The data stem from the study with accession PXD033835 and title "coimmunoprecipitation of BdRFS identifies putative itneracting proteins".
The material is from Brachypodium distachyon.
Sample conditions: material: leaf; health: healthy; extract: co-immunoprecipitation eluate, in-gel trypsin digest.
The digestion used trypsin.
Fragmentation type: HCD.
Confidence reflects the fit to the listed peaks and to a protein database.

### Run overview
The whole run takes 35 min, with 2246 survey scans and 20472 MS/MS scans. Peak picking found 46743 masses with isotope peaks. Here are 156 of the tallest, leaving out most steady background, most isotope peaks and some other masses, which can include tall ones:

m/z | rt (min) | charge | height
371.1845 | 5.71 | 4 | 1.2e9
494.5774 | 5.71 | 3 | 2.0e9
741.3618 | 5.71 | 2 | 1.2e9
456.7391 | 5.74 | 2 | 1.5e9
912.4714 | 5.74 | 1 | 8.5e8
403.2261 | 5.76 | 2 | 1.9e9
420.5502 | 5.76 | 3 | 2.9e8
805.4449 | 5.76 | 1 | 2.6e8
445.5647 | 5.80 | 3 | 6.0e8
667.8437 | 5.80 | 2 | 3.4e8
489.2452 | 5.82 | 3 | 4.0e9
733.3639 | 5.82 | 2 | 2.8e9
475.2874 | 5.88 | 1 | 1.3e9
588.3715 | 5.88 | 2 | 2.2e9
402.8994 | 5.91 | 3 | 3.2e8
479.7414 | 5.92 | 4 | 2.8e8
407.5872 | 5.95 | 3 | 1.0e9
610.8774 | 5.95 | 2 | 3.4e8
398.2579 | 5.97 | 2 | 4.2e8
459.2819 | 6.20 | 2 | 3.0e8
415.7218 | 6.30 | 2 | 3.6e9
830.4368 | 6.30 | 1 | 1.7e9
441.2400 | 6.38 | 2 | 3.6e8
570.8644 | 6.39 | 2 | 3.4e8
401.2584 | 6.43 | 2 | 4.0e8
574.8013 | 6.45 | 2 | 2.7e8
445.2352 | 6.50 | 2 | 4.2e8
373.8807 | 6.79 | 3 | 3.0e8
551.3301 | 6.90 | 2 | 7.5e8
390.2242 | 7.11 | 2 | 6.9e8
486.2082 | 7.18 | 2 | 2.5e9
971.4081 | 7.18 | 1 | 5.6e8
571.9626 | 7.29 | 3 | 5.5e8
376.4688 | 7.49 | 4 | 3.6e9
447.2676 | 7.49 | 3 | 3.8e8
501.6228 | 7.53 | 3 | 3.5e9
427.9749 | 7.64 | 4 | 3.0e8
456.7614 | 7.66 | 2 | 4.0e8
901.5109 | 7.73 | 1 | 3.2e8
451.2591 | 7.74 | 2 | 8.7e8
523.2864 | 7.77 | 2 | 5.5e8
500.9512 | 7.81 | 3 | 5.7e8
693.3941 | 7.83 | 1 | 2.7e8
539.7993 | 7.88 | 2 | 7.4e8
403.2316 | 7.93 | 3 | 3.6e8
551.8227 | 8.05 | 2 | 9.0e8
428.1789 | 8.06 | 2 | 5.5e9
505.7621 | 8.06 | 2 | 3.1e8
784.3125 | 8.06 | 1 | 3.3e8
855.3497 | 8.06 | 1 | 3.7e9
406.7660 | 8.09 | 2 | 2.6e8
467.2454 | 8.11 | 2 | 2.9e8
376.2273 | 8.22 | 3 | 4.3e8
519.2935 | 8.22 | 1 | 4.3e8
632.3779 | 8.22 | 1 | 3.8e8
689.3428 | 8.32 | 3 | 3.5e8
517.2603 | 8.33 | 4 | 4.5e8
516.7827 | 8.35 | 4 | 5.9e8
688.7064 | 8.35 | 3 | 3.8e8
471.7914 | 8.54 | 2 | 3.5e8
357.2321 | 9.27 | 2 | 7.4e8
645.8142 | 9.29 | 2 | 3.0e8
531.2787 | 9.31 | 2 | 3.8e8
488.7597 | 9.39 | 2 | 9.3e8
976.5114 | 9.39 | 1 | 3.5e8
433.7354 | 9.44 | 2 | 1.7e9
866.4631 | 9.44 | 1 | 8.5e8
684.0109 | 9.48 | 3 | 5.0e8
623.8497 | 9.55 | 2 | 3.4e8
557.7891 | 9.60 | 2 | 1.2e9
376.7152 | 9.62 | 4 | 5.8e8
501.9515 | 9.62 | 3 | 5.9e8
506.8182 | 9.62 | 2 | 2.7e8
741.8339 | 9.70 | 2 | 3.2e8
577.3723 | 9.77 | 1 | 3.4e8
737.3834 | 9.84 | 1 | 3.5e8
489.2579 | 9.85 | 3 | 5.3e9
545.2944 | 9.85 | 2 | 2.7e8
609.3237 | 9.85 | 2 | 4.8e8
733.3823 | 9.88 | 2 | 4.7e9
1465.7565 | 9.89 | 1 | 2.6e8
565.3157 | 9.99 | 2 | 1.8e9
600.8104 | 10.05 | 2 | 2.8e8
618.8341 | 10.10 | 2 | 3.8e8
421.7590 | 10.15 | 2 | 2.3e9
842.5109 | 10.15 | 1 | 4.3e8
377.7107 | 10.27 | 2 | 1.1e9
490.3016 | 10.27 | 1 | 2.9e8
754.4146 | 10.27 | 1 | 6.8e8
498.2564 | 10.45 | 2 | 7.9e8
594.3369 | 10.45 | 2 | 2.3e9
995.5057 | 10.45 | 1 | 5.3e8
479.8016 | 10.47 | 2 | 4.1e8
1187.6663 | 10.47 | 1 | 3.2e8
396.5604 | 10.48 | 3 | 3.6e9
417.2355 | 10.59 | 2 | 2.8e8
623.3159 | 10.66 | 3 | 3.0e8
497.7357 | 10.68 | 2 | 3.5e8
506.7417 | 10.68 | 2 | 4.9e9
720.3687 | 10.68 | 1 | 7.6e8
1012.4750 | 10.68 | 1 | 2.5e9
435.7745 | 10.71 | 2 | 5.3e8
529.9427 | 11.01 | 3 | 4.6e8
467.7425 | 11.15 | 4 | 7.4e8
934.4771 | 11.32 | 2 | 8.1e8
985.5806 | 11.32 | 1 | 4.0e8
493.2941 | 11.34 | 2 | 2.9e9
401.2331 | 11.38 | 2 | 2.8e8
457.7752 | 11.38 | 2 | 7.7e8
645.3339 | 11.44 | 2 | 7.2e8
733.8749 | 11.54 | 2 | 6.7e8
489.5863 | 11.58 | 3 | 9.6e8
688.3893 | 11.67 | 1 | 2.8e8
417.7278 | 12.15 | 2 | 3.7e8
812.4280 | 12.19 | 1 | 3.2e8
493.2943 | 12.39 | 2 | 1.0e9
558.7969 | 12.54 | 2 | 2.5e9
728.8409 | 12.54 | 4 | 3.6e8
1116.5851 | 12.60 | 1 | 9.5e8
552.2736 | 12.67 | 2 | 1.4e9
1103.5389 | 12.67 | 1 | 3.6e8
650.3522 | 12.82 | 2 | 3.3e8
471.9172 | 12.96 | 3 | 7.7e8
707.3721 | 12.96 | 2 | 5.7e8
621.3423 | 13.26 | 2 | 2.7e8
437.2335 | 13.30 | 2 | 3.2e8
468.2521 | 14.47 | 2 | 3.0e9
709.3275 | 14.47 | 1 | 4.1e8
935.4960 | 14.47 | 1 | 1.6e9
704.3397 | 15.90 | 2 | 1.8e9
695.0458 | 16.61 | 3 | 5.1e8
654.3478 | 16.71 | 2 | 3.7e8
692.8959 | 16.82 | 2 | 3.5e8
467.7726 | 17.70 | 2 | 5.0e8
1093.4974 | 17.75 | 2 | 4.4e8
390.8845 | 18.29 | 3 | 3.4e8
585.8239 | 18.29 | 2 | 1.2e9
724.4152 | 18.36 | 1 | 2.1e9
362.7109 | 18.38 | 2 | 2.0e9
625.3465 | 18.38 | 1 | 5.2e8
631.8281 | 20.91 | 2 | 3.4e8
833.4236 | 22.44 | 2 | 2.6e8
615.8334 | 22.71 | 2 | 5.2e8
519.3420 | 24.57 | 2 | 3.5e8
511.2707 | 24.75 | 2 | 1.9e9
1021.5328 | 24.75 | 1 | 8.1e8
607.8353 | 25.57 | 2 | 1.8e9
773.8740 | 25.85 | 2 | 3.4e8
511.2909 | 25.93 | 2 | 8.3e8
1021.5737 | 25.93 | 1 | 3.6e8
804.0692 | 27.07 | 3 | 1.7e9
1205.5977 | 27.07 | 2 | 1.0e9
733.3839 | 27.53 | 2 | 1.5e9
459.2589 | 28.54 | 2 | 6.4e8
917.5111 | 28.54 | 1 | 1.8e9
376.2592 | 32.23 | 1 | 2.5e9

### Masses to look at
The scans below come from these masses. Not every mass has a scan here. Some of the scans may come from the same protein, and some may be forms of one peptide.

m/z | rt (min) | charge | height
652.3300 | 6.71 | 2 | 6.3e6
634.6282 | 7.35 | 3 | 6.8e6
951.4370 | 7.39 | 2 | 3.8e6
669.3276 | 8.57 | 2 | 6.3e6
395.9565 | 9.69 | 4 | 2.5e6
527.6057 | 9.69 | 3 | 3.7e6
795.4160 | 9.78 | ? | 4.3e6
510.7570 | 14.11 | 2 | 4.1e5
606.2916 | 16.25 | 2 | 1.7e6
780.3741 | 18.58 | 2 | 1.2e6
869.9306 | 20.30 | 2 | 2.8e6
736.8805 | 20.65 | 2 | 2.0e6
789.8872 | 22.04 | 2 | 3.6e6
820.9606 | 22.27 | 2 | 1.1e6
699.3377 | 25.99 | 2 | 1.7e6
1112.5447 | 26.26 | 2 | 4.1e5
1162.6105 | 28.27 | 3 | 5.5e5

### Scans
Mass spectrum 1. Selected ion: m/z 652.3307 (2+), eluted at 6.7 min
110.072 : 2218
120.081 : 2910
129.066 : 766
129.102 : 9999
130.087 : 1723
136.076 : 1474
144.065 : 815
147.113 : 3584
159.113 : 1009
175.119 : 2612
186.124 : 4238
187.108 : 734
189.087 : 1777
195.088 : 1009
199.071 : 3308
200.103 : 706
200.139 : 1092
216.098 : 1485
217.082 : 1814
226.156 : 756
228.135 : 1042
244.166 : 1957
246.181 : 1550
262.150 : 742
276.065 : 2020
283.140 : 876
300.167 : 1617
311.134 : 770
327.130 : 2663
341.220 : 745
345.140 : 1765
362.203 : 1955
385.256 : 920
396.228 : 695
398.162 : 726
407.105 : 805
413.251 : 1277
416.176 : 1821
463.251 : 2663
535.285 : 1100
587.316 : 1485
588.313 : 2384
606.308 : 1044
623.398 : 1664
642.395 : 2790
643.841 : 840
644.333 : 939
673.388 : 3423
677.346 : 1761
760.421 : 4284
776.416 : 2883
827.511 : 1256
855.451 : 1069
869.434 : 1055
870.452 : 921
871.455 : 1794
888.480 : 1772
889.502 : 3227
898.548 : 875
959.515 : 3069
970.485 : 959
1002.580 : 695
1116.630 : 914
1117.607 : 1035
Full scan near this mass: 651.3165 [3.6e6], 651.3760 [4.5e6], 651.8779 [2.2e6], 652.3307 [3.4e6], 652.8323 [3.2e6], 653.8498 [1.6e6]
Top hit: DTQAQSPITSQK
ID confidence: 0.99
Assignments:
ion	m/z
y1	147.113
y3	362.203
y4	463.251
y6	673.388
y7	760.421
y8	888.480
y9	959.515
b2	217.082
b3	345.140
b4	416.176
y1-H2O	129.102
y1-NH3	130.087
y8-NH3	871.455
y10-H2O 2+	535.285
b2-H2O	199.071
b3-H2O	327.130
b4-H2O	398.162
a2	189.087

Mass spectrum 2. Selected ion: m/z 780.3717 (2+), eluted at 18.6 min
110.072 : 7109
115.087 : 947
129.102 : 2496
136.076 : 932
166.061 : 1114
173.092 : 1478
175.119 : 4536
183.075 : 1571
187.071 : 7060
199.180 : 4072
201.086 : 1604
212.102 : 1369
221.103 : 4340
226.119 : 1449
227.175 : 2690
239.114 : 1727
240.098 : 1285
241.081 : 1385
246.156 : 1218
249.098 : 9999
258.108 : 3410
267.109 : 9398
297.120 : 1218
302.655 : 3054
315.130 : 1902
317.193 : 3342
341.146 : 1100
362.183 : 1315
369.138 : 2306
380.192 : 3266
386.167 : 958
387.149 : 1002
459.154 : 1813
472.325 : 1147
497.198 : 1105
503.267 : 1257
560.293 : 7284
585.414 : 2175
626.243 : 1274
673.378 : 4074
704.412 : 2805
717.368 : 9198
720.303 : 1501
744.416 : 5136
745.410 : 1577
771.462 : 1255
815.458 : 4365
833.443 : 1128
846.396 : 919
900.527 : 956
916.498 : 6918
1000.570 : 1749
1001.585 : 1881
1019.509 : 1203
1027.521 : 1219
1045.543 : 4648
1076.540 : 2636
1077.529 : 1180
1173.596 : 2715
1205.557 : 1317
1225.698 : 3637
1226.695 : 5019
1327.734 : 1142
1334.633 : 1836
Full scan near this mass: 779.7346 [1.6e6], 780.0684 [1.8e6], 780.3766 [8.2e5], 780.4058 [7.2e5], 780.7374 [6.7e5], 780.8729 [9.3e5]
Top hit: EAGEQETAALGWAAR
ID confidence: 0.90
Assignments:
ion	m/z
y1	175.119
y2	246.156
y3	317.193
y4	503.267
y5	560.293
y6	673.378
y7	744.416
y8	815.458
y9	916.498
y10	1045.543
y11	1173.596
b2	201.086
b3	258.108
b4	387.149
y10-H2O	1027.521
b2-H2O	183.075
b3-H2O	240.098
b4-H2O	369.138
b5-H2O	497.198
b6-H2O	626.243
a2	173.092
internal-GEQ-H2O	297.120
internal-GEQ	315.130
internal-AGEQ	386.167

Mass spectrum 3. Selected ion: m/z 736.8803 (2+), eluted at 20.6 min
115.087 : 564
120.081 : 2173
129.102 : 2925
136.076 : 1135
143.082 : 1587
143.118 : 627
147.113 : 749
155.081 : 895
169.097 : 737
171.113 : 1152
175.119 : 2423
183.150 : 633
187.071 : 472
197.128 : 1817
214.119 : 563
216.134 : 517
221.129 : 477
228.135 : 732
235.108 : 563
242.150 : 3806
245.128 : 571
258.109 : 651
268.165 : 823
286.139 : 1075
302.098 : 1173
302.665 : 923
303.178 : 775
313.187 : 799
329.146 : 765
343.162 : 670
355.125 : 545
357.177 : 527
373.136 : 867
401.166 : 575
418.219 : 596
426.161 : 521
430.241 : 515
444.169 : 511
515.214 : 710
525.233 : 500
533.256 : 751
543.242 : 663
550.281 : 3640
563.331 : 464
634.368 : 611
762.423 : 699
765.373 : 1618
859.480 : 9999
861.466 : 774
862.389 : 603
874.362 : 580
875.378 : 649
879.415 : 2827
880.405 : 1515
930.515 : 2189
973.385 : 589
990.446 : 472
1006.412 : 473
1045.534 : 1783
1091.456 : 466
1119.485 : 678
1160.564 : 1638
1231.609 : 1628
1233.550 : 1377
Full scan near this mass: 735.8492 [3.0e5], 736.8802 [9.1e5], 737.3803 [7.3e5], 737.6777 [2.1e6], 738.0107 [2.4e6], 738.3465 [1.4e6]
Top hit: AAVADDAPGAAFLGAR
ID confidence: 0.99
Assignments:
ion	m/z
y1	175.119
y3	303.178
y5	563.331
y6	634.368
y8	762.423
y9	859.480
y9 2+	430.241
y10	930.515
y11	1045.534
y12	1160.564
y13	1231.609
b2	143.082
b3	242.150
b4	313.187
b6	543.242
b6-H2O	525.233
a2	115.087
internal-AV-CO	143.118
internal-PG	155.081
internal-AP	169.097
internal-AV	171.113
internal-AD	187.071
internal-VAD	286.139
internal-ADD	302.098
internal-AVAD	357.177
internal-ADDA	373.136
internal-VADD	401.166
Imm-F	120.081

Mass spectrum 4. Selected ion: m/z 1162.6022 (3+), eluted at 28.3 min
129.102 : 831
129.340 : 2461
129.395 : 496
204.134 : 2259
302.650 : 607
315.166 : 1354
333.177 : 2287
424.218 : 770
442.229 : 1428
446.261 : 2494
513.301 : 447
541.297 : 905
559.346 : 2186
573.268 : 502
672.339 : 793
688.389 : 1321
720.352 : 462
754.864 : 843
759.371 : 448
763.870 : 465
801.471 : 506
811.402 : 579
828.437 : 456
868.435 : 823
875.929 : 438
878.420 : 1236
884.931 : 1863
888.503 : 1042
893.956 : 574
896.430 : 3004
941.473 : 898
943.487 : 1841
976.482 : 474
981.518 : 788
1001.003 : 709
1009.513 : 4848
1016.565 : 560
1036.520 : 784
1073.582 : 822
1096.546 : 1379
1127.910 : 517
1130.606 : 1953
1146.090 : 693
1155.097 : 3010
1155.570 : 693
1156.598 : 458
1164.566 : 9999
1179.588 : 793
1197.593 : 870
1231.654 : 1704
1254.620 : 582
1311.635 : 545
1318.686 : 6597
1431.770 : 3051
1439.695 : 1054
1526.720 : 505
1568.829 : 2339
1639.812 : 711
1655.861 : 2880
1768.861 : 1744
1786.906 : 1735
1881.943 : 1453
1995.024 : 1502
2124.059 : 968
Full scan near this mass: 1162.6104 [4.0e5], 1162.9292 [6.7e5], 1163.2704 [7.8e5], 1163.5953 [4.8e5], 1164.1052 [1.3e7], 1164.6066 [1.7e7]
Top hit: SWDGPKPISIVGSTGSIGTQTLDIVAENPDKFR
ID confidence: 0.60
Next best: DDITSSPWVSHLGQVIKGPNGLSSTFTASRNGR as its M+1 isotope (confidence 0.10)
More than one sequence is compatible with the scan.
Assignments (first sequence):
ion	m/z
y8	976.482
b10 2+	541.297
y6-NH3	759.371
y16-NH3	1786.906
y16-NH3 2+	893.956
b24-NH3 2+	1197.593
p-H2O 3+	1156.598

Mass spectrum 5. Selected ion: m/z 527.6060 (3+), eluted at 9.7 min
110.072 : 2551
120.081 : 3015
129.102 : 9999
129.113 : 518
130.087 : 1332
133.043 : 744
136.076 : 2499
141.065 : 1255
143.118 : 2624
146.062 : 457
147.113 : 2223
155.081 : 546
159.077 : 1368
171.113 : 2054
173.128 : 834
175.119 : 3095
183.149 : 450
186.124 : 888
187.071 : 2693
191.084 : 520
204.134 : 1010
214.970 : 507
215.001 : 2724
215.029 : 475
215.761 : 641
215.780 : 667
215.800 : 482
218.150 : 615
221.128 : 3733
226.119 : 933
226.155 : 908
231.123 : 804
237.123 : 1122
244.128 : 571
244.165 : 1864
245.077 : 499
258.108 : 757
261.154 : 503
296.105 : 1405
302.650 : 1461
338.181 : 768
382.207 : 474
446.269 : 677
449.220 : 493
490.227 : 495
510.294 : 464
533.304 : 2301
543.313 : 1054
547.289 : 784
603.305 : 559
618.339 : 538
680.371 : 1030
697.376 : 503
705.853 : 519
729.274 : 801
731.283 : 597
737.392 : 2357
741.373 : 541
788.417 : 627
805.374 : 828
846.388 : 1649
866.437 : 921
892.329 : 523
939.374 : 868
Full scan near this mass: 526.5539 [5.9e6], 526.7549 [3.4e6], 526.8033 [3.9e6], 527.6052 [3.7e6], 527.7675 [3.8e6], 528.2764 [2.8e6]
Top hit: VADALKHPNWNMGK
ID confidence: 0.90
Assignments:
ion	m/z
y1	147.113
y2	204.134
y4	449.220
y7	846.388
y12 2+	705.853
y13 2+	741.373
b2	171.113
y1-H2O	129.102
y1-NH3	130.087
y2-H2O	186.124
a2	143.118
Imm-H	110.072

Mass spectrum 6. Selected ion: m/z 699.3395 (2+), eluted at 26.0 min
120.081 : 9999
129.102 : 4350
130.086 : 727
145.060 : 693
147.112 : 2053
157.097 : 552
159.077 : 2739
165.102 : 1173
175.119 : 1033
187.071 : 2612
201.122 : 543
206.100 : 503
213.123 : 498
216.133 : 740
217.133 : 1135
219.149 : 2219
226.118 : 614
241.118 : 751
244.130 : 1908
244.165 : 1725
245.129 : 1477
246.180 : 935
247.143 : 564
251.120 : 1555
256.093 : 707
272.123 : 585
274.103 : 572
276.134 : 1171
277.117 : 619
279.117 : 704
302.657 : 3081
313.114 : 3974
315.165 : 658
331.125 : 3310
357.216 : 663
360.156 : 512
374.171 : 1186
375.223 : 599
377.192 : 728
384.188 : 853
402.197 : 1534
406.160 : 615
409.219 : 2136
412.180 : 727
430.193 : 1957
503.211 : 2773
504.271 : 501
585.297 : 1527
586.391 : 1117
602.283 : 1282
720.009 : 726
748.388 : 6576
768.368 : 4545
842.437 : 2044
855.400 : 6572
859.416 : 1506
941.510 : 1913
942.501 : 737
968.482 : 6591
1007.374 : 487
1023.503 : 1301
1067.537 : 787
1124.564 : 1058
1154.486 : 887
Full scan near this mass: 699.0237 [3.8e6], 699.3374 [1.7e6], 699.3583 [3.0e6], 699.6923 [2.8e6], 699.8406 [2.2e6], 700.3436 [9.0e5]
Top hit: DASGVLSPFDFSR
ID confidence: 0.99
Assignments:
ion	m/z
y1	175.119
y3	409.219
y6	768.368
y7	855.400
y8	968.482
y10	1124.564
b2	187.071
b3	274.103
b4	331.125
b5	430.193
b3-H2O	256.093
b4-H2O	313.114
b5-H2O	412.180
a2	159.077
a5	402.197
internal-GV-CO	129.102
internal-SG	145.060
internal-GV	157.097
internal-LS	201.122
internal-PF-CO	217.133
internal-SGV-H2O	226.118
internal-SGV	244.130
internal-PF	245.129
internal-ASGV	315.165
internal-SGVL	357.216
internal-PFD	360.156
Imm-F	120.081

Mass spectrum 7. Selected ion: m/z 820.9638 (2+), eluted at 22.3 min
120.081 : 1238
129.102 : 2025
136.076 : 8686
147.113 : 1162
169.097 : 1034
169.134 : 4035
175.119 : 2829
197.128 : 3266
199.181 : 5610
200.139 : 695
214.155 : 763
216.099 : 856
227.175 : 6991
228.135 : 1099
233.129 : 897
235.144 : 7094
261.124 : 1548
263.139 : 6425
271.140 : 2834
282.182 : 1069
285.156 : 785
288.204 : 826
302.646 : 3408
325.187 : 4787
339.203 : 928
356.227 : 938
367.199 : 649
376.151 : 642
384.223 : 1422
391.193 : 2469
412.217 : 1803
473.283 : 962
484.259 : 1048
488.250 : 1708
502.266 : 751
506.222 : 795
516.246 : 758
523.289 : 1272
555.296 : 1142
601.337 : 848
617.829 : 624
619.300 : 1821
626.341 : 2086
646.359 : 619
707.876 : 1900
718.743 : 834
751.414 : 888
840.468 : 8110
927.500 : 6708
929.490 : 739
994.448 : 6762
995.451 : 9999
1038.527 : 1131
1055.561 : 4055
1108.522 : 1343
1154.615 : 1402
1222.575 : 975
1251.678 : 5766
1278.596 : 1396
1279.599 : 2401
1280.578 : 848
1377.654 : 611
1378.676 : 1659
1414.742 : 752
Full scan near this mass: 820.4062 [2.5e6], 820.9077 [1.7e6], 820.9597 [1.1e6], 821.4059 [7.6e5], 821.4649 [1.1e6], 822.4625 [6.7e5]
Top hit: LIYPVQSPGNVANLR
ID confidence: 0.99
Assignments:
ion	m/z
y1	175.119
y2	288.204
y4	473.283
y8	840.468
y9	927.500
y10	1055.561
y12	1251.678
y12 2+	626.341
y13	1414.742
y13 2+	707.876
b2	227.175
y10-NH3	1038.527
y12-NH3 2+	617.829
a2	199.181
internal-GNV	271.140
internal-NVA	285.156
internal-PVQ	325.187
internal-PVQS	412.217
internal-YPVQ	488.250
Imm-Y	136.076
Likely co-fragmented peptide: VYVGNLPYDIDSER [z=2] - b2 263.139, y3 391.193, y4 506.222, y5 619.300, b6 646.359, y8 994.448, y11 1278.596

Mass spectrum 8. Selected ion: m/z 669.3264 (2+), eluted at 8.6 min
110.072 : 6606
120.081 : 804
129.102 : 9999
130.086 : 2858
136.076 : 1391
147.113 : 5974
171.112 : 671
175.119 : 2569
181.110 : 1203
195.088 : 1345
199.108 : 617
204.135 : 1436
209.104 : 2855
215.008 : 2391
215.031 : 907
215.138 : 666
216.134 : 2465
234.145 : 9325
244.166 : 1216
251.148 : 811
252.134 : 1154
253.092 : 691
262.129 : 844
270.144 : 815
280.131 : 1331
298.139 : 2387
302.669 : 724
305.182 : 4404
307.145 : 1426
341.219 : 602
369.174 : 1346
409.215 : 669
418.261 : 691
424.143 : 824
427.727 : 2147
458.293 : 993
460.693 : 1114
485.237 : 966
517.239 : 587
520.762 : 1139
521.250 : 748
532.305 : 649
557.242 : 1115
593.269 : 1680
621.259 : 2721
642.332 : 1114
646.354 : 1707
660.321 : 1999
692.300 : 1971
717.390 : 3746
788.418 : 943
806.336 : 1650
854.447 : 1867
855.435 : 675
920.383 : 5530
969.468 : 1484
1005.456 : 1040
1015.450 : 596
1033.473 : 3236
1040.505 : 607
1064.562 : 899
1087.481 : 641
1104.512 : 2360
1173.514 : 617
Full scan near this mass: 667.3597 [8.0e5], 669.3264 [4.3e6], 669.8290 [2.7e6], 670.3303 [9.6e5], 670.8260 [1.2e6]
Top hit: [-17.0265]-QSVADHANNLASK
ID confidence: 0.99
Assignments:
ion	m/z
y1	147.113
y2	234.145
y3	305.182
y4	418.261
y5	532.305
y6	646.354
y7	717.390
y8	854.447
y8 2+	427.727
y9	969.468
y9 2+	485.237
y10	1040.505
y10 2+	520.762
b3	298.139
b4	369.174
b6	621.259
b7	692.300
b8	806.336
b9	920.383
b9 2+	460.693
b10	1033.473
b10 2+	517.239
b11	1104.512
y1-H2O	129.102
y1-NH3	130.086
y2-H2O	216.134
b3-H2O	280.131
b10-H2O	1015.450
b11-NH3	1087.481
b12-H2O	1173.514
a3	270.144
a6	593.269
p-H2O 2+	660.321
internal-VA	171.112
internal-HA-CO	181.110
internal-HA	209.104
internal-DH	253.092
Imm-H	110.072

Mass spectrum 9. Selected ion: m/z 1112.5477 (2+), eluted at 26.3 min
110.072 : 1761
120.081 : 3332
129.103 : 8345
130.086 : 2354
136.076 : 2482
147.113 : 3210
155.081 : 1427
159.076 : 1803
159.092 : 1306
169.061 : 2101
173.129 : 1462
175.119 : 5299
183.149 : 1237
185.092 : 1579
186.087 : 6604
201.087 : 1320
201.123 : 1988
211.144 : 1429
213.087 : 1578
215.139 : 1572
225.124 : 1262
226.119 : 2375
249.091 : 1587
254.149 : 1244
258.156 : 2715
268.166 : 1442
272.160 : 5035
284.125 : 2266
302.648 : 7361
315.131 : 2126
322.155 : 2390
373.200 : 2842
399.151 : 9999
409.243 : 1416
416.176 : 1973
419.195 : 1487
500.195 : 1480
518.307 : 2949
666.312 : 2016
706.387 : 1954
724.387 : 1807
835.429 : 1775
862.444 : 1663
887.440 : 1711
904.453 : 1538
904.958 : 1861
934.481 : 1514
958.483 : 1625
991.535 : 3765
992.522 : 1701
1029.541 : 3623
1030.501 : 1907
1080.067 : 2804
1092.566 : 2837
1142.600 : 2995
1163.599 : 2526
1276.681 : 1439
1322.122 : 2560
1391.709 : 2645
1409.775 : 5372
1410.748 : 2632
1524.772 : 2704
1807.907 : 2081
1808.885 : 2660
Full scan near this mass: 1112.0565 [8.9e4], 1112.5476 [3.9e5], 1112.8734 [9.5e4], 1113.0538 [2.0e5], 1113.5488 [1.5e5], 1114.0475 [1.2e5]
Top hit: GQETPGEDPAVIAAYSVEYVK as its M+1 isotope
ID confidence: 0.99
Assignments:
ion	m/z
y1	147.113
y3	409.243
y6	724.387
y7	887.440
y8	958.483
y9	1029.541
y10	1142.600
y13	1409.775
y14	1524.772
y17	1807.907
y17 2+	904.453
b2	186.087
b3	315.131
b4	416.176
y1-H2O	129.103
y1-NH3	130.086
y6-H2O	706.387
b2-NH3	169.061
b4-NH3	399.151
internal-PAV	268.166
internal-PGE	284.125
Imm-Y	136.076
y17 2+ 13C	904.958

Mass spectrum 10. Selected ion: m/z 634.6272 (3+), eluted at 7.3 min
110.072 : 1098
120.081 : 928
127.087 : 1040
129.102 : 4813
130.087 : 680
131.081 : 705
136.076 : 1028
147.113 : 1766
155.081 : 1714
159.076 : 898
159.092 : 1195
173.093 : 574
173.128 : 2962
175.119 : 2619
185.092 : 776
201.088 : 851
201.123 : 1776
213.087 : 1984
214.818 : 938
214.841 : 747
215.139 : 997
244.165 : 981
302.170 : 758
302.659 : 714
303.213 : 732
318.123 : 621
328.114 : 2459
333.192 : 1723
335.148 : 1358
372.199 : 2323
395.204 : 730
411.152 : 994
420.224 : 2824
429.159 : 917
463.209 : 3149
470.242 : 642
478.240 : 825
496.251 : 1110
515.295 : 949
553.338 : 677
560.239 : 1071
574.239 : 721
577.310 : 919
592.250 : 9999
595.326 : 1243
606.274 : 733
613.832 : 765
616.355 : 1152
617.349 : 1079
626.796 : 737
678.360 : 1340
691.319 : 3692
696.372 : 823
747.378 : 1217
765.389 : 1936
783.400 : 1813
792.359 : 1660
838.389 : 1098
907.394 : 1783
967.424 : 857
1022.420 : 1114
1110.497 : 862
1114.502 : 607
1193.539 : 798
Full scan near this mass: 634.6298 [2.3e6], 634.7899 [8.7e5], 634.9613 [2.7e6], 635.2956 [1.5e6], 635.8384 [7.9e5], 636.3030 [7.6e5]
Top hit: TVGHTVTSPDDTVEQC[+57.0215]R
ID confidence: 0.99
Assignments:
ion	m/z
y1	175.119
y2	335.148
y3	463.209
y4	592.250
y5	691.319
y6	792.359
y7	907.394
y8	1022.420
y9 2+	560.239
b2	201.123
b4	395.204
b5	496.251
b7	696.372
b8	783.400
b11	1110.497
b12 2+	606.274
y2-NH3	318.123
y4-H2O	574.239
b5-H2O	478.240
b6-H2O	577.310
b7-H2O	678.360
b8-H2O	765.389
b12-H2O	1193.539
a2	173.128
internal-SP	185.092
internal-PD	213.087
internal-TVT	302.170
internal-PDD	328.114
internal-PDDT	429.159
Imm-H	110.072

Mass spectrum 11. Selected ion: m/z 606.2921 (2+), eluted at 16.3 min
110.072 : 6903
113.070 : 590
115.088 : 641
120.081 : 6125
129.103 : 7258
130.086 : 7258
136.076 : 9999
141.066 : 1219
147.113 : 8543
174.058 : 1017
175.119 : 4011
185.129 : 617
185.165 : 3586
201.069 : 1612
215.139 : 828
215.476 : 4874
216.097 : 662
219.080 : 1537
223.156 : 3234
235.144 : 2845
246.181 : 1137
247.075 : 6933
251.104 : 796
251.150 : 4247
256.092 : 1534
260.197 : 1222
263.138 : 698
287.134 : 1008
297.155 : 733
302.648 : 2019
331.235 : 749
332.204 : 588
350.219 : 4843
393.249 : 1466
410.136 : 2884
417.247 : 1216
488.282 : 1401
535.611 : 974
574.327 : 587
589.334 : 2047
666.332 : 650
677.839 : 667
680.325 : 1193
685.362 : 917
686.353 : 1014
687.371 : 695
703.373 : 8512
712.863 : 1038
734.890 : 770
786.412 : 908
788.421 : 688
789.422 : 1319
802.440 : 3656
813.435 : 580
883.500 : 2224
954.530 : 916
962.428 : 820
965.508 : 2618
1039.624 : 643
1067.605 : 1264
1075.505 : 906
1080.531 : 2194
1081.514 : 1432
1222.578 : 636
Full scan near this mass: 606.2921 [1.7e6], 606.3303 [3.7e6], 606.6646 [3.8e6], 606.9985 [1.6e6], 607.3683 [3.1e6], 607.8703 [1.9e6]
Top hit: MDYVNTALER
ID confidence: 0.99
Assignments:
ion	m/z
y1	175.119
y3	417.247
y4	488.282
y5	589.334
y6	703.373
y7	802.440
y8	965.508
y9	1080.531
b2	247.075
b3	410.136
y2-NH3	287.134
y6-H2O	685.362
y6-NH3	686.353
a2	219.080
Imm-Y	136.076

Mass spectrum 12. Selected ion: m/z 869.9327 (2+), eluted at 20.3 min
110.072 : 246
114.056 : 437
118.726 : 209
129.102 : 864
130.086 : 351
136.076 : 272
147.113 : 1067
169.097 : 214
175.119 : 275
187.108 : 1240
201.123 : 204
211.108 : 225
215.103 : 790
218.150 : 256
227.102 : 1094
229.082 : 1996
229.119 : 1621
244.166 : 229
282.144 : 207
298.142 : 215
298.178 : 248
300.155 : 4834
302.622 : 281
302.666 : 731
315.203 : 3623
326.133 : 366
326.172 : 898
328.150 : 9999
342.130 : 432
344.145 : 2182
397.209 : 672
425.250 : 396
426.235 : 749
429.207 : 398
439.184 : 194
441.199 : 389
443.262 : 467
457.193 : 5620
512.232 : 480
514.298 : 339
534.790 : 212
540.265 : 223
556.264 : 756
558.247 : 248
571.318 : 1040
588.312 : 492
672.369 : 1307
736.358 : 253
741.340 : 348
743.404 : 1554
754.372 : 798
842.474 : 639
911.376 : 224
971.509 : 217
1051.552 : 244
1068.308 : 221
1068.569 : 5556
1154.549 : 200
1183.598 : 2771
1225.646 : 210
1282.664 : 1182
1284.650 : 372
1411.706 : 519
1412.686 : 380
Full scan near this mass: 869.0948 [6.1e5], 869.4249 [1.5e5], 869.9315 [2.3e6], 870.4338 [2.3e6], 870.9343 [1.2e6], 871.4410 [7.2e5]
Top hit: [+42.0106]-ADVEVDPEVATGAQPAK
ID confidence: 0.99
Assignments:
ion	m/z
y1	147.113
y2	218.150
y3	315.203
y4	443.262
y5	514.298
y6	571.318
y7	672.369
y8	743.404
y9	842.474
y10	971.509
y11	1068.569
y11 2+	534.790
y12	1183.598
y13	1282.664
y14	1411.706
b1	114.056
b2	229.082
b3	328.150
b4	457.193
b5	556.264
y1-H2O	129.102
y1-NH3	130.086
y2-NH3	201.123
y3-NH3	298.178
y4-H2O	425.250
y4-NH3	426.235
y11-NH3	1051.552
b4-H2O	439.184
a3	300.155
internal-PA	169.097
internal-DV-CO	187.108
internal-VE-H2O	211.108
internal-DV	215.103
internal-PE	227.102
internal-VE	229.119
internal-DVE-H2O	326.133
internal-PEV	326.172
internal-DPE	342.130
internal-DVE	344.145
internal-PEVA	397.209
internal-EVDP	441.199

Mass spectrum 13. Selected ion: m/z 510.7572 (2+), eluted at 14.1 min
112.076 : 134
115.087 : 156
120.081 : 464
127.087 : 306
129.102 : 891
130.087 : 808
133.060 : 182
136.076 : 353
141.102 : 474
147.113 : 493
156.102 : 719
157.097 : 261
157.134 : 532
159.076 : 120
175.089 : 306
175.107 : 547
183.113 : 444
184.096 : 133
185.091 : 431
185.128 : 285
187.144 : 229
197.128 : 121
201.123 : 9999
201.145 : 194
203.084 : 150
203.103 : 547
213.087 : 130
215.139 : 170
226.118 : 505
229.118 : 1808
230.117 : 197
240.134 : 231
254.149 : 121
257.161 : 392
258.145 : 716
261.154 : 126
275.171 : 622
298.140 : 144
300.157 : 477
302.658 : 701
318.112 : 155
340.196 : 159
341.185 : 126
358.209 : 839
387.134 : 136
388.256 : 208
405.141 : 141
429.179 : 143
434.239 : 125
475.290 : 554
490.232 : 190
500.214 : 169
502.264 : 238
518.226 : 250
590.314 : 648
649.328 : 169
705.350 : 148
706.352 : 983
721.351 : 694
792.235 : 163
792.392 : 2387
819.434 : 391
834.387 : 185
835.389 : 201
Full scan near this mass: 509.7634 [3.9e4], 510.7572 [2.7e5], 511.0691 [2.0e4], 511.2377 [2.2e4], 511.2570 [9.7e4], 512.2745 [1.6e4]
Top hit: DIAMDSLQK
ID confidence: 0.99
Assignments:
ion	m/z
y1	147.113
y2	275.171
y3	388.256
y4	475.290
y5	590.314
y6	721.351
y7	792.392
b2	229.118
b3	300.157
y1-H2O	129.102
y1-NH3	130.087
y2-H2O	257.161
y2-NH3	258.145
a2	201.123
internal-IA-CO	157.134
internal-AM-CO	175.089
internal-IA	185.128
internal-AM	203.084
internal-AMD	318.112
internal-AMDS	405.141

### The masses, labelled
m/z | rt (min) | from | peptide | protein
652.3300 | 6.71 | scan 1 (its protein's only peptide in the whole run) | DTQAQSPITSQK | Acetyltransferase component of pyruvate dehydrogenase complex (A0A0Q3F6U3) (rests on one peptide)
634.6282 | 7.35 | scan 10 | TVGHTVTSPDDTVEQC[+57.0215]R | PMM
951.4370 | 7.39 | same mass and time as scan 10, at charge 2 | TVGHTVTSPDDTVEQC[+57.0215]R | PMM
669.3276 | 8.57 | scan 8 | [-17.0265]-QSVADHANNLASK | Dihydrolipoyl dehydrogenase (A0A0Q3K0H7)
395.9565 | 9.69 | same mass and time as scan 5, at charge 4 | VADALKHPNWNMGK | 1-deoxy-D-xylulose-5-phosphate reductoisomerase (I1HB60)
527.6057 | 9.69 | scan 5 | VADALKHPNWNMGK | 1-deoxy-D-xylulose-5-phosphate reductoisomerase (I1HB60)
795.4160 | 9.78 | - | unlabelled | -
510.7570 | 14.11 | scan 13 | DIAMDSLQK | galactinol--sucrose galactosyltransferase (A0A2K2CH03)
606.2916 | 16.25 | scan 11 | MDYVNTALER | cinnamyl-alcohol dehydrogenase (I1IPY8)
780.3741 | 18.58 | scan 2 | EAGEQETAALGWAAR | cinnamyl-alcohol dehydrogenase (I1IPY8)
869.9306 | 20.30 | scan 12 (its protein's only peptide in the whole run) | [+42.0106]-ADVEVDPEVATGAQPAK | 40S ribosomal protein S15 (I1H314) (rests on one peptide)
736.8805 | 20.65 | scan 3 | AAVADDAPGAAFLGAR | galactinol--sucrose galactosyltransferase (A0A2K2CH03)
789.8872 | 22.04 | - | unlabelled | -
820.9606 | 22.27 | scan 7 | LIYPVQSPGNVANLR | galactinol--sucrose galactosyltransferase (A0A2K2CH03)
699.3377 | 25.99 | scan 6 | DASGVLSPFDFSR | cinnamyl-alcohol dehydrogenase (I1IPY8)
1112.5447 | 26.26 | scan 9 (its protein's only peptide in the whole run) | GQETPGEDPAVIAAYSVEYVK as its M+1 isotope | Fibronectin type III-like domain-containing protein (A0A0Q3P4M8) (rests on one peptide)
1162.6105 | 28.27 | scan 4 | SWDGPKPISIVGSTGSIGTQTLDIVAENPDKFR (uncertain) | 1-deoxy-D-xylulose-5-phosphate reductoisomerase (I1HB60), if the peptide is right

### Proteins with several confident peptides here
- Scans 2, 6 and 11: 3 peptides of cinnamyl-alcohol dehydrogenase (LOC100828033, I1IPY8). These scans cover residues 63-90 and 390-399 of its 421 residues.
- Scans 3, 7 and 13: 3 peptides of galactinol--sucrose galactosyltransferase (LOC100840285, A0A2K2CH03). These scans cover residues 108-123 and 395-418 of its 817 residues.